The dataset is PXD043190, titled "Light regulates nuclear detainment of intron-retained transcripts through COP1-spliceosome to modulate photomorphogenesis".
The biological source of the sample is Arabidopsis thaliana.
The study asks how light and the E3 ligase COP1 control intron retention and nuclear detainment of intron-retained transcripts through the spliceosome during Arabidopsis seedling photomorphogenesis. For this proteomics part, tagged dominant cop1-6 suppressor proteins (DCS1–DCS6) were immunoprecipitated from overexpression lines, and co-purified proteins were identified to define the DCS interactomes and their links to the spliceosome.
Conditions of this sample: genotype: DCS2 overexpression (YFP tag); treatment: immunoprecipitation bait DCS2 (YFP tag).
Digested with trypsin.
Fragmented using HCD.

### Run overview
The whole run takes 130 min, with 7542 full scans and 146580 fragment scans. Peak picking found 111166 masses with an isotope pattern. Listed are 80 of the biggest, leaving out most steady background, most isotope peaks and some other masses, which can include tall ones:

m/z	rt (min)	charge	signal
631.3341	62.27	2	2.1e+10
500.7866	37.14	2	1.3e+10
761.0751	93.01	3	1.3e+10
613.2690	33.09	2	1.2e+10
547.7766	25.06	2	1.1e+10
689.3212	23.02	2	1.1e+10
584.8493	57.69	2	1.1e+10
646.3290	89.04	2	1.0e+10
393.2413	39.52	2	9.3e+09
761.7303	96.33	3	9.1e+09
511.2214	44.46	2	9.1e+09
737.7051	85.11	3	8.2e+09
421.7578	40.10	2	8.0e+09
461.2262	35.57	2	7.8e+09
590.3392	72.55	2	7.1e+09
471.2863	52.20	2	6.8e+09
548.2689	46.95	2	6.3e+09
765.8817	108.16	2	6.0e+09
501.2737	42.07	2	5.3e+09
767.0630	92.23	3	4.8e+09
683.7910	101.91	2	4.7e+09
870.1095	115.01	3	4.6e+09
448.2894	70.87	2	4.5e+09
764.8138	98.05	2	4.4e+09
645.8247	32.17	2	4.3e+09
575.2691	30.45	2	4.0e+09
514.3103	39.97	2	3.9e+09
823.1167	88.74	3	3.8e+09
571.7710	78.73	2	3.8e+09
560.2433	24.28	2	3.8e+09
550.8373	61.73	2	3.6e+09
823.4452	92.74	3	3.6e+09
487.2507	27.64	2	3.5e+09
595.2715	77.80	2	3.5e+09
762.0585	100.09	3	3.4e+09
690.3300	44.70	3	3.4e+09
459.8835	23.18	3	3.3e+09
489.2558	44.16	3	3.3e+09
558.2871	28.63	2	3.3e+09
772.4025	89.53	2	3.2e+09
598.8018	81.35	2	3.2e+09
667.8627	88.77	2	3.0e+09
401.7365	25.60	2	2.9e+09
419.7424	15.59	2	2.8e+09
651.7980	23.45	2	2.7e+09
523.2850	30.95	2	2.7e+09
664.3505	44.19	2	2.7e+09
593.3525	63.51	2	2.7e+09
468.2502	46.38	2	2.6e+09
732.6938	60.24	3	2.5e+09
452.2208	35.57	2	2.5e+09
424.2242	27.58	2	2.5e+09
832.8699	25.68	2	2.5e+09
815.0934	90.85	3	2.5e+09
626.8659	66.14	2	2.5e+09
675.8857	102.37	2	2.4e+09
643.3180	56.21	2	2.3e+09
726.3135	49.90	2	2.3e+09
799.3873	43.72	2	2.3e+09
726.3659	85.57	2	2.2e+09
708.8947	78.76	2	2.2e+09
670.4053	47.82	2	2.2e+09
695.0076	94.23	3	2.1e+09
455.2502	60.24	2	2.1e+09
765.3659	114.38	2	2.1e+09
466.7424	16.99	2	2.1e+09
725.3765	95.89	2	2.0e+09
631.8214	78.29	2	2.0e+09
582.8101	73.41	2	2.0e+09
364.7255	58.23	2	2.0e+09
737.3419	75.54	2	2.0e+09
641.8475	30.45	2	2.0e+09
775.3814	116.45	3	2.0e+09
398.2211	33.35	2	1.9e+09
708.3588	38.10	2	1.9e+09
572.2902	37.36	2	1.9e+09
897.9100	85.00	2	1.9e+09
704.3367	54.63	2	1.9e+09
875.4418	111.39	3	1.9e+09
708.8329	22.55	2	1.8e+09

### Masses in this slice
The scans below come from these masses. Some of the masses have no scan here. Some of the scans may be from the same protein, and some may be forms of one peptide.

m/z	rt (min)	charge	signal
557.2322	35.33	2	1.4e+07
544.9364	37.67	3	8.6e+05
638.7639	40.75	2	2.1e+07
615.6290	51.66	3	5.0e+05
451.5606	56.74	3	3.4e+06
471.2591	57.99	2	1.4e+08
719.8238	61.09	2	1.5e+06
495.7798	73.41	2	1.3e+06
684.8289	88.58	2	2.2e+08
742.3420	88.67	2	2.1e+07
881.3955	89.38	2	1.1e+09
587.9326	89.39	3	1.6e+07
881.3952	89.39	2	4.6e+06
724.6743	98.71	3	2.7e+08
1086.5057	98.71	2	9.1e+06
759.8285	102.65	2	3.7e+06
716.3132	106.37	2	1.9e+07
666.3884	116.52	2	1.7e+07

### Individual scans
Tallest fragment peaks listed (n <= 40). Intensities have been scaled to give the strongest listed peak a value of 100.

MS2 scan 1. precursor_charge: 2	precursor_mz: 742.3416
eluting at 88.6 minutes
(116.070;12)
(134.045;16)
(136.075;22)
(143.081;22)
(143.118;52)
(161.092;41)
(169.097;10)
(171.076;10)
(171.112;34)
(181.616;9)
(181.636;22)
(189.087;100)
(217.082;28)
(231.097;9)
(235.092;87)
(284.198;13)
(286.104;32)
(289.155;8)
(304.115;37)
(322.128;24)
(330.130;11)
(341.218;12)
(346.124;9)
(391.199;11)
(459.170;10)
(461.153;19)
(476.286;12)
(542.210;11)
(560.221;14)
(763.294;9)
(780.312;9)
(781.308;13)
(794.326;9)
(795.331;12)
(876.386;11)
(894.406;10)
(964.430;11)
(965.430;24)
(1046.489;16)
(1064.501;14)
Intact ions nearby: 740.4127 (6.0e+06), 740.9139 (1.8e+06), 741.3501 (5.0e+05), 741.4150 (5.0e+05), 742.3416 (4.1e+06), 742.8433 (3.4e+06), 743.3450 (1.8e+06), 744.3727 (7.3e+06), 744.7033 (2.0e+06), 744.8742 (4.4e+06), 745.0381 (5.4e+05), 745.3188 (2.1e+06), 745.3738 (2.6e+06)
Peak labels: 134.045 -> y1 +D | 235.092 -> y2 +T | 322.128 -> y3 +S | 171.112 -> b2 +GI | 284.198 -> b3 +L | 341.218 -> b4 +G | 964.430 -> b9 | 217.082 -> y2-H2O | 304.115 -> y3-H2O | 143.118 -> a2 | 161.092 -> internal-ST-CO | 171.076 -> internal-ST-H2O | 189.087 -> internal-ST | 231.097 -> internal-TE | 330.130 -> internal-DDV | 346.124 -> internal-TED | 459.170 -> internal-EDDV | 461.153 -> internal-TEDD | 136.075 -> Y immonium
Best hit: GILGYTEDDVVSTD, very high, 99%

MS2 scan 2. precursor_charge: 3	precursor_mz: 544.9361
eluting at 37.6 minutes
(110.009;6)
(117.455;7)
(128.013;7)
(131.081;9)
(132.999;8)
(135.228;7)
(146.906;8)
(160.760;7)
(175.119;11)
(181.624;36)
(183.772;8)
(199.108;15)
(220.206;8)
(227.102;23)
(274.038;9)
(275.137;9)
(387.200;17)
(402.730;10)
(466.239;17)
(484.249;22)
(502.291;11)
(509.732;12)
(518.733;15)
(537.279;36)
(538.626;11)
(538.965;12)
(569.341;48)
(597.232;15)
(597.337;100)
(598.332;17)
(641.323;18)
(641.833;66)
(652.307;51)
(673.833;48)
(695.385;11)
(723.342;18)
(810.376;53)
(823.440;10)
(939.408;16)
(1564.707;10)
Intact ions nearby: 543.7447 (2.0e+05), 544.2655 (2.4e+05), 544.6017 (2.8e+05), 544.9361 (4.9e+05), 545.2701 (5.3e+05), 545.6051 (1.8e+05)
Peak labels: 175.119 -> y1 +R | 466.239 -> y3 +YQ | 537.279 -> y4 +A | 652.307 -> y5 +D | 723.342 -> y6 +A | 810.376 -> y7 +S | 939.408 -> y8 +E | 518.733 -> y9++ +P | 387.200 -> b3 +TRE | 484.249 -> b4 +P | 597.337 -> b5 +L | 823.440 -> b7 +PE | 509.732 -> y9-H2O++ | 569.341 -> a5 | 199.108 -> internal-EP-CO | 227.102 -> internal-EP
Best hit: TREPLPESADAYQR, very high, 99%

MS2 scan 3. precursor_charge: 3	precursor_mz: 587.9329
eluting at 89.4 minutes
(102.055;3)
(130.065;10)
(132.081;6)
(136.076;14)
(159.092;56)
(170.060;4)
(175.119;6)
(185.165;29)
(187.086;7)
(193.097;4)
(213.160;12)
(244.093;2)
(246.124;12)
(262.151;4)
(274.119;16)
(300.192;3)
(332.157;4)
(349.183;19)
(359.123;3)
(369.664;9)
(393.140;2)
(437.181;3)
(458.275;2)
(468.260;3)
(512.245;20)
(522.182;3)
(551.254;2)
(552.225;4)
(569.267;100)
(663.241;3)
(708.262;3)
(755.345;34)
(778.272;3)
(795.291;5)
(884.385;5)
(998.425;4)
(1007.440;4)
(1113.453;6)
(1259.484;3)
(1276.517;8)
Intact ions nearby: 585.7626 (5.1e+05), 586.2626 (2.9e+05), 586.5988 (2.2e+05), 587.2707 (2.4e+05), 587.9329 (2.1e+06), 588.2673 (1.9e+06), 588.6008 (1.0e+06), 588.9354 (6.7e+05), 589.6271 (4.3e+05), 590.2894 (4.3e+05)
Peak labels: 175.119 -> y1 +R | 262.151 -> y2 +S | 349.183 -> y3 +S | 512.245 -> y4 +Y | 569.267 -> y5 +G | 755.345 -> y6 +W | 884.385 -> y7 +E | 998.425 -> y8 +N | 1113.453 -> y9 +D | 1276.517 -> y10 +Y | 213.160 -> b2 +LV | 300.192 -> b3 +S | 1007.440 -> b8 | 332.157 -> y3-NH3 | 551.254 -> y5-H2O | 369.664 -> y6-NH3++ | 1259.484 -> y10-NH3 | 468.260 -> b4-H2O | 185.165 -> a2 | 244.093 -> internal-NE | 246.124 -> internal-SW-CO | 274.119 -> internal-SW | 393.140 -> internal-YDN | 437.181 -> internal-SWY | 522.182 -> internal-YDNE | 102.055 -> E immonium | 136.076 -> Y immonium | 159.092 -> W immonium
Best hit: LVSWYDNEWGYSSR, very high, 99%

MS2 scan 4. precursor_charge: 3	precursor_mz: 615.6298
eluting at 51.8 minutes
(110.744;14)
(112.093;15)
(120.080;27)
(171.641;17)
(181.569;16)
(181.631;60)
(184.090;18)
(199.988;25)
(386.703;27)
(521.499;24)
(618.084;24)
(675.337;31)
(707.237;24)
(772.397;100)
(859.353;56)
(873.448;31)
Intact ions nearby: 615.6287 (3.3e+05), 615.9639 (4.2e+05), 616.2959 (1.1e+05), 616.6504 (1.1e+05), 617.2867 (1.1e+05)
Peak labels: 675.337 -> y6 | 772.397 -> y7 +P | 386.703 -> y7++ | 873.448 -> y8 +T | 859.353 -> b8 | 120.080 -> F immonium
Best hit: HADTETGFITPGDTQVR, high, 90%

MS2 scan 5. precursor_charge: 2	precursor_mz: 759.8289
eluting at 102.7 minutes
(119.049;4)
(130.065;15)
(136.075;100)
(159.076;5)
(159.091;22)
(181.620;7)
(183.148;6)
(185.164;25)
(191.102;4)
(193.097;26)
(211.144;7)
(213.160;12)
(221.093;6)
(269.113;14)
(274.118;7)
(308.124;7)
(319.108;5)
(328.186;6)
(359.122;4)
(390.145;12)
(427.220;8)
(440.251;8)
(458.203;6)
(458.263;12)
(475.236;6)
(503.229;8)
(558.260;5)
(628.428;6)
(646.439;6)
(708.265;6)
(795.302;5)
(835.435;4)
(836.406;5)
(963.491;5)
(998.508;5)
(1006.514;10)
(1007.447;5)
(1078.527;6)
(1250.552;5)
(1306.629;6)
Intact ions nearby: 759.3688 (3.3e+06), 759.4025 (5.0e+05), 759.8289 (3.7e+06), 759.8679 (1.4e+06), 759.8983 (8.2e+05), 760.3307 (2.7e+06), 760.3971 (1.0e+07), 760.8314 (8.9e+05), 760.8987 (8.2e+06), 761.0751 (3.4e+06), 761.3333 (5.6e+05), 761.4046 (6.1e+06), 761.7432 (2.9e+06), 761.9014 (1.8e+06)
Compared with scan 3, the neutral mass is about 243.13 Da lighter. Shared peaks include scan 3's b2 and b8. Shifted by that mass: that scan's y4 to 269.113 (y2 here).
Peak labels: 269.113 -> y2 +YS | 213.160 -> b2 +LV | 1007.447 -> b8 | 1250.552 -> b10 +WG | 308.124 -> y3-H2O | 185.164 -> a2 | 193.097 -> internal-GY-CO | 221.093 -> internal-GY | 274.118 -> internal-SW | 359.122 -> internal-DNE | 136.075 -> Y immonium | 159.091 -> W immonium
Best hit: LVSWYDNEWGYS, low, 60%

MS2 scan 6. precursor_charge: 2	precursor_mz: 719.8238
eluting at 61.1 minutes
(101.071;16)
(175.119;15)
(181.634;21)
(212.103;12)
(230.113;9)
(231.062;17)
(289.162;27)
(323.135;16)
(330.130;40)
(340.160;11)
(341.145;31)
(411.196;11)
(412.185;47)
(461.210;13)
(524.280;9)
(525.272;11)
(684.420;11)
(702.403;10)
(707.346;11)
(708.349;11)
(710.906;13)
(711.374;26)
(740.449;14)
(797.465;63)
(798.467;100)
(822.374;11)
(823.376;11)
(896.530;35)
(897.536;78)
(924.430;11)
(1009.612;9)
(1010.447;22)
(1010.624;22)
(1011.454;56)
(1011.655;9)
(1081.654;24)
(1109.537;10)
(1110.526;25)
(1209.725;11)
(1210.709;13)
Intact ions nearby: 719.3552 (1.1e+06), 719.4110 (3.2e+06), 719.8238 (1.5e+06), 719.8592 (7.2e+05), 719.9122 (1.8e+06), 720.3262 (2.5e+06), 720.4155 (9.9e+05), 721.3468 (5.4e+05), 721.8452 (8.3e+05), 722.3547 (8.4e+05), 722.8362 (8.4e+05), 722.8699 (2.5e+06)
Peak labels: 175.119 -> y1 +R | 289.162 -> y2 +N | 461.210 -> y4 +GD | 707.346 -> y6 +FV | 822.374 -> y7 +D | 1010.447 -> y9 +ST | 231.062 -> b2 +DD | 330.130 -> b3 +V | 823.376 -> y7 iso1
Best hit: DDVVSTDFVGDNR, very high, 99%

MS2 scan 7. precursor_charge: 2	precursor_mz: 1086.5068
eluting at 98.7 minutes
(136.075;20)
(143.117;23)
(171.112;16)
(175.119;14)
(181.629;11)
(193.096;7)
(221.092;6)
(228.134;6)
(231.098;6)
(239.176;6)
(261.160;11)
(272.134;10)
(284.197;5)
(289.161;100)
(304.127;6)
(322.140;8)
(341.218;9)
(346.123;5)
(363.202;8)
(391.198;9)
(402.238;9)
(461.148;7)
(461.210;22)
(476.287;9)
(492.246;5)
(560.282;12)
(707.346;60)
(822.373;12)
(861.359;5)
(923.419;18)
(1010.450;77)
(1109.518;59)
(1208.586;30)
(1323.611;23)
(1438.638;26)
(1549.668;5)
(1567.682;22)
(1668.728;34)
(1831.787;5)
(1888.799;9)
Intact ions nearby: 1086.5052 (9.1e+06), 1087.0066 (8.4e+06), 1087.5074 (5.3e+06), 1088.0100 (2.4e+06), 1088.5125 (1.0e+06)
Compared with scan 1, the neutral mass is about 688.33 Da heavier. Recurring here: scan 1's b2, b3 and b4. Shifted by that mass: that scan's y1 to 822.373 (y7 here), y2 to 923.419 (y8 here), y3 to 1010.450 (y9 here).
Peak labels: 175.119 -> y1 +R | 289.161 -> y2 +N | 461.210 -> y4 +GD | 560.282 -> y5 +V | 707.346 -> y6 +F | 822.373 -> y7 +D | 923.419 -> y8 +T | 1010.450 -> y9 +S | 1109.518 -> y10 +V | 1208.586 -> y11 +V | 1323.611 -> y12 +D | 1438.638 -> y13 +D | 1567.682 -> y14 +E | 1668.728 -> y15 +T | 1831.787 -> y16 +Y | 1888.799 -> y17 +G | 171.112 -> b2 +GI | 284.197 -> b3 +L | 341.218 -> b4 +G | 272.134 -> y2-NH3 | 1549.668 -> y14-H2O | 143.117 -> a2 | 193.096 -> internal-GY-CO | 221.092 -> internal-GY | 231.098 -> internal-TE | 304.127 -> internal-GYT-H2O | 322.140 -> internal-GYT | 346.123 -> internal-TED | 461.148 -> internal-TEDD | 136.075 -> Y immonium
Best hit: GILGYTEDDVVSTDFVGDNR, very high, 99%

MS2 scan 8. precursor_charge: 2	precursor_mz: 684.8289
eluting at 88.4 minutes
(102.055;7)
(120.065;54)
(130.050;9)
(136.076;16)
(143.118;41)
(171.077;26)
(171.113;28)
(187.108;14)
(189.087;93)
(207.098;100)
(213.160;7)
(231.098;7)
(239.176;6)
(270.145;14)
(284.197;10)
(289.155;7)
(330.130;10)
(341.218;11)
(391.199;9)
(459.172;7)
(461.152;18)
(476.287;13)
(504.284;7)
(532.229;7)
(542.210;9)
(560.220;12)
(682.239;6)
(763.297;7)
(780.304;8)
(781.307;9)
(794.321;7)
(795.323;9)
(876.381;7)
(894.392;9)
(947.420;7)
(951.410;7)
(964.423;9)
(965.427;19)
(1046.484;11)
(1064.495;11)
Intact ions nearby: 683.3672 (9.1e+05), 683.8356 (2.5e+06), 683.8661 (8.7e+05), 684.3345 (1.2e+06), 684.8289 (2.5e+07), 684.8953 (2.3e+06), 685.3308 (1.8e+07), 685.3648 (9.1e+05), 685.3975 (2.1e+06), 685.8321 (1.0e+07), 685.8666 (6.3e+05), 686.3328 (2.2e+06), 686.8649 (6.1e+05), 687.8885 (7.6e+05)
Relative to scan 1, the neutral mass is about 115.03 Da lighter. Recurring here: scan 1's b2, b3, b4 and b9. Shifted by that mass: scan 1's y2 to 120.065 (y1 here), y3 to 207.098 (y2 here).
Peak labels: 120.065 -> y1 +T | 207.098 -> y2 +S | 171.113 -> b2 +GI | 284.197 -> b3 +L | 341.218 -> b4 +G | 504.284 -> b5 +Y | 964.423 -> b9 | 102.055 -> y1-H2O | 189.087 -> y2-H2O | 143.118 -> a2 | 476.287 -> a5 | 187.108 -> internal-VS | 231.098 -> internal-TE | 330.130 -> internal-DDV | 459.172 -> internal-EDDV | 461.152 -> internal-TEDD | 136.076 -> Y immonium
Best hit: GILGYTEDDVVST, very high, 99%

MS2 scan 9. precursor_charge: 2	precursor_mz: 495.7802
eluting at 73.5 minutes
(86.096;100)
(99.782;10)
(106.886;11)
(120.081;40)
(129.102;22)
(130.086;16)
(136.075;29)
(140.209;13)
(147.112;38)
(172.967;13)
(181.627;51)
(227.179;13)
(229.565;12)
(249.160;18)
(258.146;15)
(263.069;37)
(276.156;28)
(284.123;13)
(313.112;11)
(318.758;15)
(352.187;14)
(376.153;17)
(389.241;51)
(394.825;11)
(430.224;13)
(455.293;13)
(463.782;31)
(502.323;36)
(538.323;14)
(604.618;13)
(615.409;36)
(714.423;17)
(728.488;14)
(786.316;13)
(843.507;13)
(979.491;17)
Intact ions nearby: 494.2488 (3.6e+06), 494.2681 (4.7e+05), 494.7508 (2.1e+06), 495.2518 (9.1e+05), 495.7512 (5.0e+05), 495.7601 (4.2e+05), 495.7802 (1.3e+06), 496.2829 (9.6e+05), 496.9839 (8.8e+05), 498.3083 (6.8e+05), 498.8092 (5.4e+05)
Peak labels: 147.112 -> y1 +K | 276.156 -> y2 +E | 389.241 -> y3 +L | 502.323 -> y4 +L | 615.409 -> y5 +L | 728.488 -> y6 +L | 843.507 -> y7 +D | 263.069 -> b2 +M[+15.9949]D | 376.153 -> b3 +L | 129.102 -> y1-H2O | 130.086 -> y1-NH3 | 258.146 -> y2-H2O | 538.323 -> b5-CH4SO | 463.782 -> precursor-CH4SO++ | 86.096 -> L/I immonium
Best hit: M[+15.9949]DLLLLEK, very high, 99%

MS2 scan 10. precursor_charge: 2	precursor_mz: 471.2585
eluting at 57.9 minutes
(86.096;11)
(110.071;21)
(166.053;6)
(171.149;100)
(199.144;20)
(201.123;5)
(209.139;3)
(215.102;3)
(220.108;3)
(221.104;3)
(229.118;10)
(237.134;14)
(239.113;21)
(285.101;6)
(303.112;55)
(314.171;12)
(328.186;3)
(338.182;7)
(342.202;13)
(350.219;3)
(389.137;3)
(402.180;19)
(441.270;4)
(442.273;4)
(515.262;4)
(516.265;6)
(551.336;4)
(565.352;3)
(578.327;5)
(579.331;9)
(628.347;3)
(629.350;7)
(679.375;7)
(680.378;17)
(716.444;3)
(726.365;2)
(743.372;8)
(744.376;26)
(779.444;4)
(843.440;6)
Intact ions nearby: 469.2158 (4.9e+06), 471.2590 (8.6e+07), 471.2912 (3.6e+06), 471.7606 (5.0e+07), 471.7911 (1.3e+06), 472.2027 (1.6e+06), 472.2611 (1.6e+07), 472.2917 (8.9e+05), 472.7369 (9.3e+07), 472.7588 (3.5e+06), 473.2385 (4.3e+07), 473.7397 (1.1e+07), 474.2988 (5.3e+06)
Peak labels: 166.053 -> y1 +M[+15.9949] | 303.112 -> y2 +H | 402.180 -> y3 +V | 515.262 -> y4 +I | 628.347 -> y5 +L | 743.372 -> y6 +D | 199.144 -> b2 +VV | 314.171 -> b3 +D | 239.113 -> y2-CH4SO | 285.101 -> y2-H2O | 338.182 -> y3-CH4SO | 679.375 -> y6-CH4SO | 171.149 -> a2 | 201.123 -> internal-DL-CO | 209.139 -> internal-VH-CO | 215.102 -> internal-VD | 229.118 -> internal-DL | 237.134 -> internal-VH | 328.186 -> internal-VDL | 342.202 -> internal-DLI | 350.219 -> internal-IVH | 441.270 -> internal-VDLI | 86.096 -> L/I immonium | 110.071 -> H immonium
Best hit: VVDLIVHM[+15.9949], very high, 99%

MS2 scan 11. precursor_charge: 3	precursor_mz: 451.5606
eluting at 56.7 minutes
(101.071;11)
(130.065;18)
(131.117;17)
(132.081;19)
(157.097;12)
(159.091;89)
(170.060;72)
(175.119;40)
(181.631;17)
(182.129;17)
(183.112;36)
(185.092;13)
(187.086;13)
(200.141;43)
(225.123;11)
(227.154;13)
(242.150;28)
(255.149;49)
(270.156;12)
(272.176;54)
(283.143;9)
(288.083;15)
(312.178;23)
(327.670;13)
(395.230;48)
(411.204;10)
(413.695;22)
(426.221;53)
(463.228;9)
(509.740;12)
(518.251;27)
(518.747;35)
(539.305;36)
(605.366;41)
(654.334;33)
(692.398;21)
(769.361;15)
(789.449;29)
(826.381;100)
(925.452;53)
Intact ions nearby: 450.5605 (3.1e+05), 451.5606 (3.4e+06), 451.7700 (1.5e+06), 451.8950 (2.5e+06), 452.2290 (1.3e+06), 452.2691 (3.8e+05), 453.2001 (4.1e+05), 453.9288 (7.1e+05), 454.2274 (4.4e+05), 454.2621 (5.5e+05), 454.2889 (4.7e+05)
Peak labels: 175.119 -> y1 +R | 312.178 -> y2 +H | 426.221 -> y3 +N | 539.305 -> y4 +L | 270.156 -> y4++ | 654.334 -> y5 +D | 327.670 -> y5++ | 769.361 -> y6 +D | 826.381 -> y7 +G | 413.695 -> y7++ | 925.452 -> y8 +V | 463.228 -> y8++ | 518.251 -> y9-H2O++ | 518.747 -> y9-NH3++ | 411.204 -> b3-NH3 | 272.176 -> a2 | 157.097 -> internal-VG | 242.150 -> internal-LQ | 288.083 -> internal-GDD | 101.071 -> Q immonium | 159.091 -> W immonium
Best hit: WLQVGDDLNHR, very high, 99%

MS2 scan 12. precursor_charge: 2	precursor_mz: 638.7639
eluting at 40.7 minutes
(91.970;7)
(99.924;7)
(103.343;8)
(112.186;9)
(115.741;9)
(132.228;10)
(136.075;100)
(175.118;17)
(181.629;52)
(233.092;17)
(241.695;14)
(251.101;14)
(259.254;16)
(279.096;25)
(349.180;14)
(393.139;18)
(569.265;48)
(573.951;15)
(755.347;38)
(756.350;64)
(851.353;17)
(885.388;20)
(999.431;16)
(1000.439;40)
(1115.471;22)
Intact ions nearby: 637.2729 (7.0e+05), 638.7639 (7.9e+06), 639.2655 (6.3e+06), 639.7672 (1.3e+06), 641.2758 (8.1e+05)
Against scan 3, the neutral mass is about 485.26 Da lighter. Shared peaks include that scan's y1, y3, y5 and y6.
Peak labels: 175.118 -> y1 +R | 349.180 -> y3 +SS | 569.265 -> y5 +GY | 755.347 -> y6 +W | 279.096 -> b2 +YD | 393.139 -> b3 +N | 251.101 -> a2 | 136.075 -> Y immonium
Best hit: YDNEWGYSSR, very high, 99%

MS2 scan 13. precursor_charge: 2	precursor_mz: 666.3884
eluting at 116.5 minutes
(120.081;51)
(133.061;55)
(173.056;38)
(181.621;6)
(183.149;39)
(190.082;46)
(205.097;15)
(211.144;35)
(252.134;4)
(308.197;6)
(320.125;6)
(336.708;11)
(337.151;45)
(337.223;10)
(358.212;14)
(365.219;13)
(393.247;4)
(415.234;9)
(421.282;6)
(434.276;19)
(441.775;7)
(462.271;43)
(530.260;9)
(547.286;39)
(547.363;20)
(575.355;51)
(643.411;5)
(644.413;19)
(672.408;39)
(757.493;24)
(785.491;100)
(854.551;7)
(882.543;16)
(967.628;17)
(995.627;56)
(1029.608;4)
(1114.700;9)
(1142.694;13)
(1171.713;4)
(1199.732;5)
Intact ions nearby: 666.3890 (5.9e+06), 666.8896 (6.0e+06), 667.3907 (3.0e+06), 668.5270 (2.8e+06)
Peak labels: 133.061 -> y1 +N | 190.082 -> y2 +G | 337.151 -> y3 +F | 547.286 -> y5 +PI | 211.144 -> b2 +LP | 308.197 -> b3 +P | 365.219 -> b4 +G | 462.271 -> b5 +P | 575.355 -> b6 +I | 672.408 -> b7 +P | 785.491 -> b8 +I | 882.543 -> b9 +P | 995.627 -> b10 +I | 1142.694 -> b11 +F | 173.056 -> y2-NH3 | 320.125 -> y3-NH3 | 530.260 -> y5-NH3 | 183.149 -> a2 | 337.223 -> a4 | 434.276 -> a5 | 547.363 -> a6 | 644.413 -> a7 | 757.493 -> a8 | 854.551 -> a9 | 967.628 -> a10 | 1114.700 -> a11 | 205.097 -> internal-FG | 252.134 -> internal-PPG | 358.212 -> internal-PIF | 415.234 -> internal-PIFG | 421.282 -> internal-PIPI | 120.081 -> F immonium
Best hit: LPPGPIPIPIFGN, very high, 98%

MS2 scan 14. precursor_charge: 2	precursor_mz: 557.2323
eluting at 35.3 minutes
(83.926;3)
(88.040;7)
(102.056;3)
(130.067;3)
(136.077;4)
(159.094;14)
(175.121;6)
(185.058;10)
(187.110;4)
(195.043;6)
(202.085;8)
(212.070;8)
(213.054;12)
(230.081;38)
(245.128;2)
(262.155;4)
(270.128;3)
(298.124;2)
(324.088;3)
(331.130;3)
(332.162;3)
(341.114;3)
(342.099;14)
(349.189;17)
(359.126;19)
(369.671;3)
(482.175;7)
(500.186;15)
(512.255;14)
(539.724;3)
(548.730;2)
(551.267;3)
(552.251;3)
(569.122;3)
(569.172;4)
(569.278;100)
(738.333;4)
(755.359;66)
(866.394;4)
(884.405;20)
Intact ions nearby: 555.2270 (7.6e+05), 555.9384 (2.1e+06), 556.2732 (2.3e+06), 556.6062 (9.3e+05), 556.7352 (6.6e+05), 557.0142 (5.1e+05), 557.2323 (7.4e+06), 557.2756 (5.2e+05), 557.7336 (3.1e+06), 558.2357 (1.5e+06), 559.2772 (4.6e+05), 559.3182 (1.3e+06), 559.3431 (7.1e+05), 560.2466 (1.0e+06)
Relative to scan 12, this peptide measures about 163.06 Da lighter. The peaks in common include that scan's y1, y3, y5 and y6. Shifted by that mass: that scan's b3 to 230.081 (b2 here).
Peak labels: 175.121 -> y1 +R | 262.155 -> y2 +S | 349.189 -> y3 +S | 512.255 -> y4 +Y | 569.278 -> y5 +G | 755.359 -> y6 +W | 884.405 -> y7 +E | 230.081 -> b2 +DN | 359.126 -> b3 +E | 245.128 -> y2-NH3 | 332.162 -> y3-NH3 | 551.267 -> y5-H2O | 552.251 -> y5-NH3 | 738.333 -> y6-NH3 | 369.671 -> y6-NH3++ | 866.394 -> y7-H2O | 212.070 -> b2-H2O | 213.054 -> b2-NH3 | 341.114 -> b3-H2O | 342.099 -> b3-NH3 | 88.040 -> a1 | 202.085 -> a2 | 331.130 -> a3 | 548.730 -> precursor-NH3++ | 102.056 -> E immonium | 136.077 -> Y immonium | 159.094 -> W immonium
Best hit: DNEWGYSSR, very high, 99%

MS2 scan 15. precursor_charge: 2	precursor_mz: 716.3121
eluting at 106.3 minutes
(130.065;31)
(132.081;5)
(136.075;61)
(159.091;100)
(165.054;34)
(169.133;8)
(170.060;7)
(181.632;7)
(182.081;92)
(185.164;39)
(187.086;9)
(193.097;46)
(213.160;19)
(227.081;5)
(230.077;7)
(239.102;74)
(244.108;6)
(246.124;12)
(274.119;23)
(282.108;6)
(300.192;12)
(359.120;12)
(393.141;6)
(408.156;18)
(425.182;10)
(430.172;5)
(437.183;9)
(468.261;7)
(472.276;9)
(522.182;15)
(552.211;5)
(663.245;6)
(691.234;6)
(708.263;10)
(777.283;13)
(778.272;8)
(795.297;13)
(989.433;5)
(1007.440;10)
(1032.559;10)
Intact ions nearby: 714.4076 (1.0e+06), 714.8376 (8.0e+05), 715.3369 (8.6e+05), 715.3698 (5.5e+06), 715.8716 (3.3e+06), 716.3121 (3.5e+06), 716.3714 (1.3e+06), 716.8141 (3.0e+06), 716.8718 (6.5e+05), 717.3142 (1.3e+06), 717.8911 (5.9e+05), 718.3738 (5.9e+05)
Relative to scan 3, this peptide measures about 330.17 Da lighter. Recurring here: scan 3's b2, b3 and b8. Moved by the same mass: that scan's y4 to 182.081 (y1 here), y5 to 239.102 (y2 here), y6 to 425.182 (y3 here).
Peak labels: 182.081 -> y1 +Y | 239.102 -> y2 +G | 425.182 -> y3 +W | 213.160 -> b2 +LV | 300.192 -> b3 +S | 1007.440 -> b8 | 468.261 -> b4-H2O | 989.433 -> b8-H2O | 185.164 -> a2 | 230.077 -> internal-DN | 244.108 -> internal-WG | 246.124 -> internal-SW-CO | 274.119 -> internal-SW | 359.120 -> internal-DNE | 393.141 -> internal-YDN | 430.172 -> internal-NEW | 437.183 -> internal-SWY | 522.182 -> internal-YDNE | 552.211 -> internal-SWYD | 136.075 -> Y immonium | 159.091 -> W immonium
Best hit: LVSWYDNEWGY, very high, 99%

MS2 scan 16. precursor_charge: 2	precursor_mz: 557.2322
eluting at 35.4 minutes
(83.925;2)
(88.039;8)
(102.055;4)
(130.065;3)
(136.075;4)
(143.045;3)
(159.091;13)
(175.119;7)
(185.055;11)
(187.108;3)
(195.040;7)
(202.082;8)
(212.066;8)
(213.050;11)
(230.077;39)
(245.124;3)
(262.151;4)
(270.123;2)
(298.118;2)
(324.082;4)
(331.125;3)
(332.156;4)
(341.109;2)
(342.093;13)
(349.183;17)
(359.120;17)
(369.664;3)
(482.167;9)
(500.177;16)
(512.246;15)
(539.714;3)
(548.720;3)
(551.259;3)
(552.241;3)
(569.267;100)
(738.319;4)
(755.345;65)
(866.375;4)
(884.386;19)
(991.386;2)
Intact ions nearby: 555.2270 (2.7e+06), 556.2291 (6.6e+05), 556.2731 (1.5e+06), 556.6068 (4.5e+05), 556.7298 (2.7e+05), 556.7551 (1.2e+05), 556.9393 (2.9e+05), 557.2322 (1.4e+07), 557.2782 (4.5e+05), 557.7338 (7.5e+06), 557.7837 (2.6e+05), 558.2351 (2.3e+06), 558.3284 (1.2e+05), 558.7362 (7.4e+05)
The same precursor as scan 14 and at about the same time. Shared peaks include that scan's b3, y1, y2, y3, y4, y5, y6 and y7.
Peak labels: 175.119 -> y1 +R | 262.151 -> y2 +S | 349.183 -> y3 +S | 512.246 -> y4 +Y | 569.267 -> y5 +G | 755.345 -> y6 +W | 884.386 -> y7 +E | 230.077 -> b2 +DN | 359.120 -> b3 +E | 245.124 -> y2-NH3 | 332.156 -> y3-NH3 | 551.259 -> y5-H2O | 552.241 -> y5-NH3 | 738.319 -> y6-NH3 | 369.664 -> y6-NH3++ | 866.375 -> y7-H2O | 212.066 -> b2-H2O | 213.050 -> b2-NH3 | 341.109 -> b3-H2O | 342.093 -> b3-NH3 | 88.039 -> a1 | 202.082 -> a2 | 331.125 -> a3 | 548.720 -> precursor-NH3++ | 102.055 -> E immonium | 136.075 -> Y immonium | 159.091 -> W immonium
Best hit: DNEWGYSSR, very high, 99%

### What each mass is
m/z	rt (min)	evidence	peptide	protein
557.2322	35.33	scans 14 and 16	DNEWGYSSR	GAPC2 (or a close relative)
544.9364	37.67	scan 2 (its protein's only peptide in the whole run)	TREPLPESADAYQR	SNAP33 (rests on one peptide)
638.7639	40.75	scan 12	YDNEWGYSSR	GAPC2 (or a close relative)
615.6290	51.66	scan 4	HADTETGFITPGDTQVR	NRPB1
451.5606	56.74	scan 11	WLQVGDDLNHR	CYP73A5
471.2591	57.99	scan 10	VVDLIVHM[+15.9949]	GAPC2 (or a close relative)
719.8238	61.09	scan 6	DDVVSTDFVGDNR	GAPC2 (or a close relative)
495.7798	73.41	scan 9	M[+15.9949]DLLLLEK	CYP73A5
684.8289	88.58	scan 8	GILGYTEDDVVST	GAPC2 (or a close relative)
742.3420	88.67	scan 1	GILGYTEDDVVSTD	GAPC2 (or a close relative)
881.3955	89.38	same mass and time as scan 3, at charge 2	LVSWYDNEWGYSSR	GAPC2 (or a close relative)
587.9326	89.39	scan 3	LVSWYDNEWGYSSR	GAPC2 (or a close relative)
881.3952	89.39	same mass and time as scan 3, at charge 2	LVSWYDNEWGYSSR	GAPC2 (or a close relative)
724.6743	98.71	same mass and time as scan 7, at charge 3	GILGYTEDDVVSTDFVGDNR	GAPC2 (or a close relative)
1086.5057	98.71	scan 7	GILGYTEDDVVSTDFVGDNR	GAPC2 (or a close relative)
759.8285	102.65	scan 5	LVSWYDNEWGYS (uncertain)	GAPC2 (or a close relative), if the peptide is right
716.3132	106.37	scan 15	LVSWYDNEWGY	GAPC2 (or a close relative)
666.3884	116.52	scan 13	LPPGPIPIPIFGN	CYP73A5

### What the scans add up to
- Scans 1, 3, 6, 7, 8, 10, 12, 14, 15 and 16: 9 peptides of Glyceraldehyde-3-phosphate dehydrogenase GAPC2, cytosolic (GAPC2, Q9FX54). These scans cover residues 276-295 and 314-335 of its 338 residues. Each could also come from a close relative. Scan 5 may belong here too.
- Scans 9, 11 and 13: 3 peptides of Trans-cinnamate 4-monooxygenase (CYP73A5, P92994). These scans cover residues 1-8 and 33-56 of its 505 residues.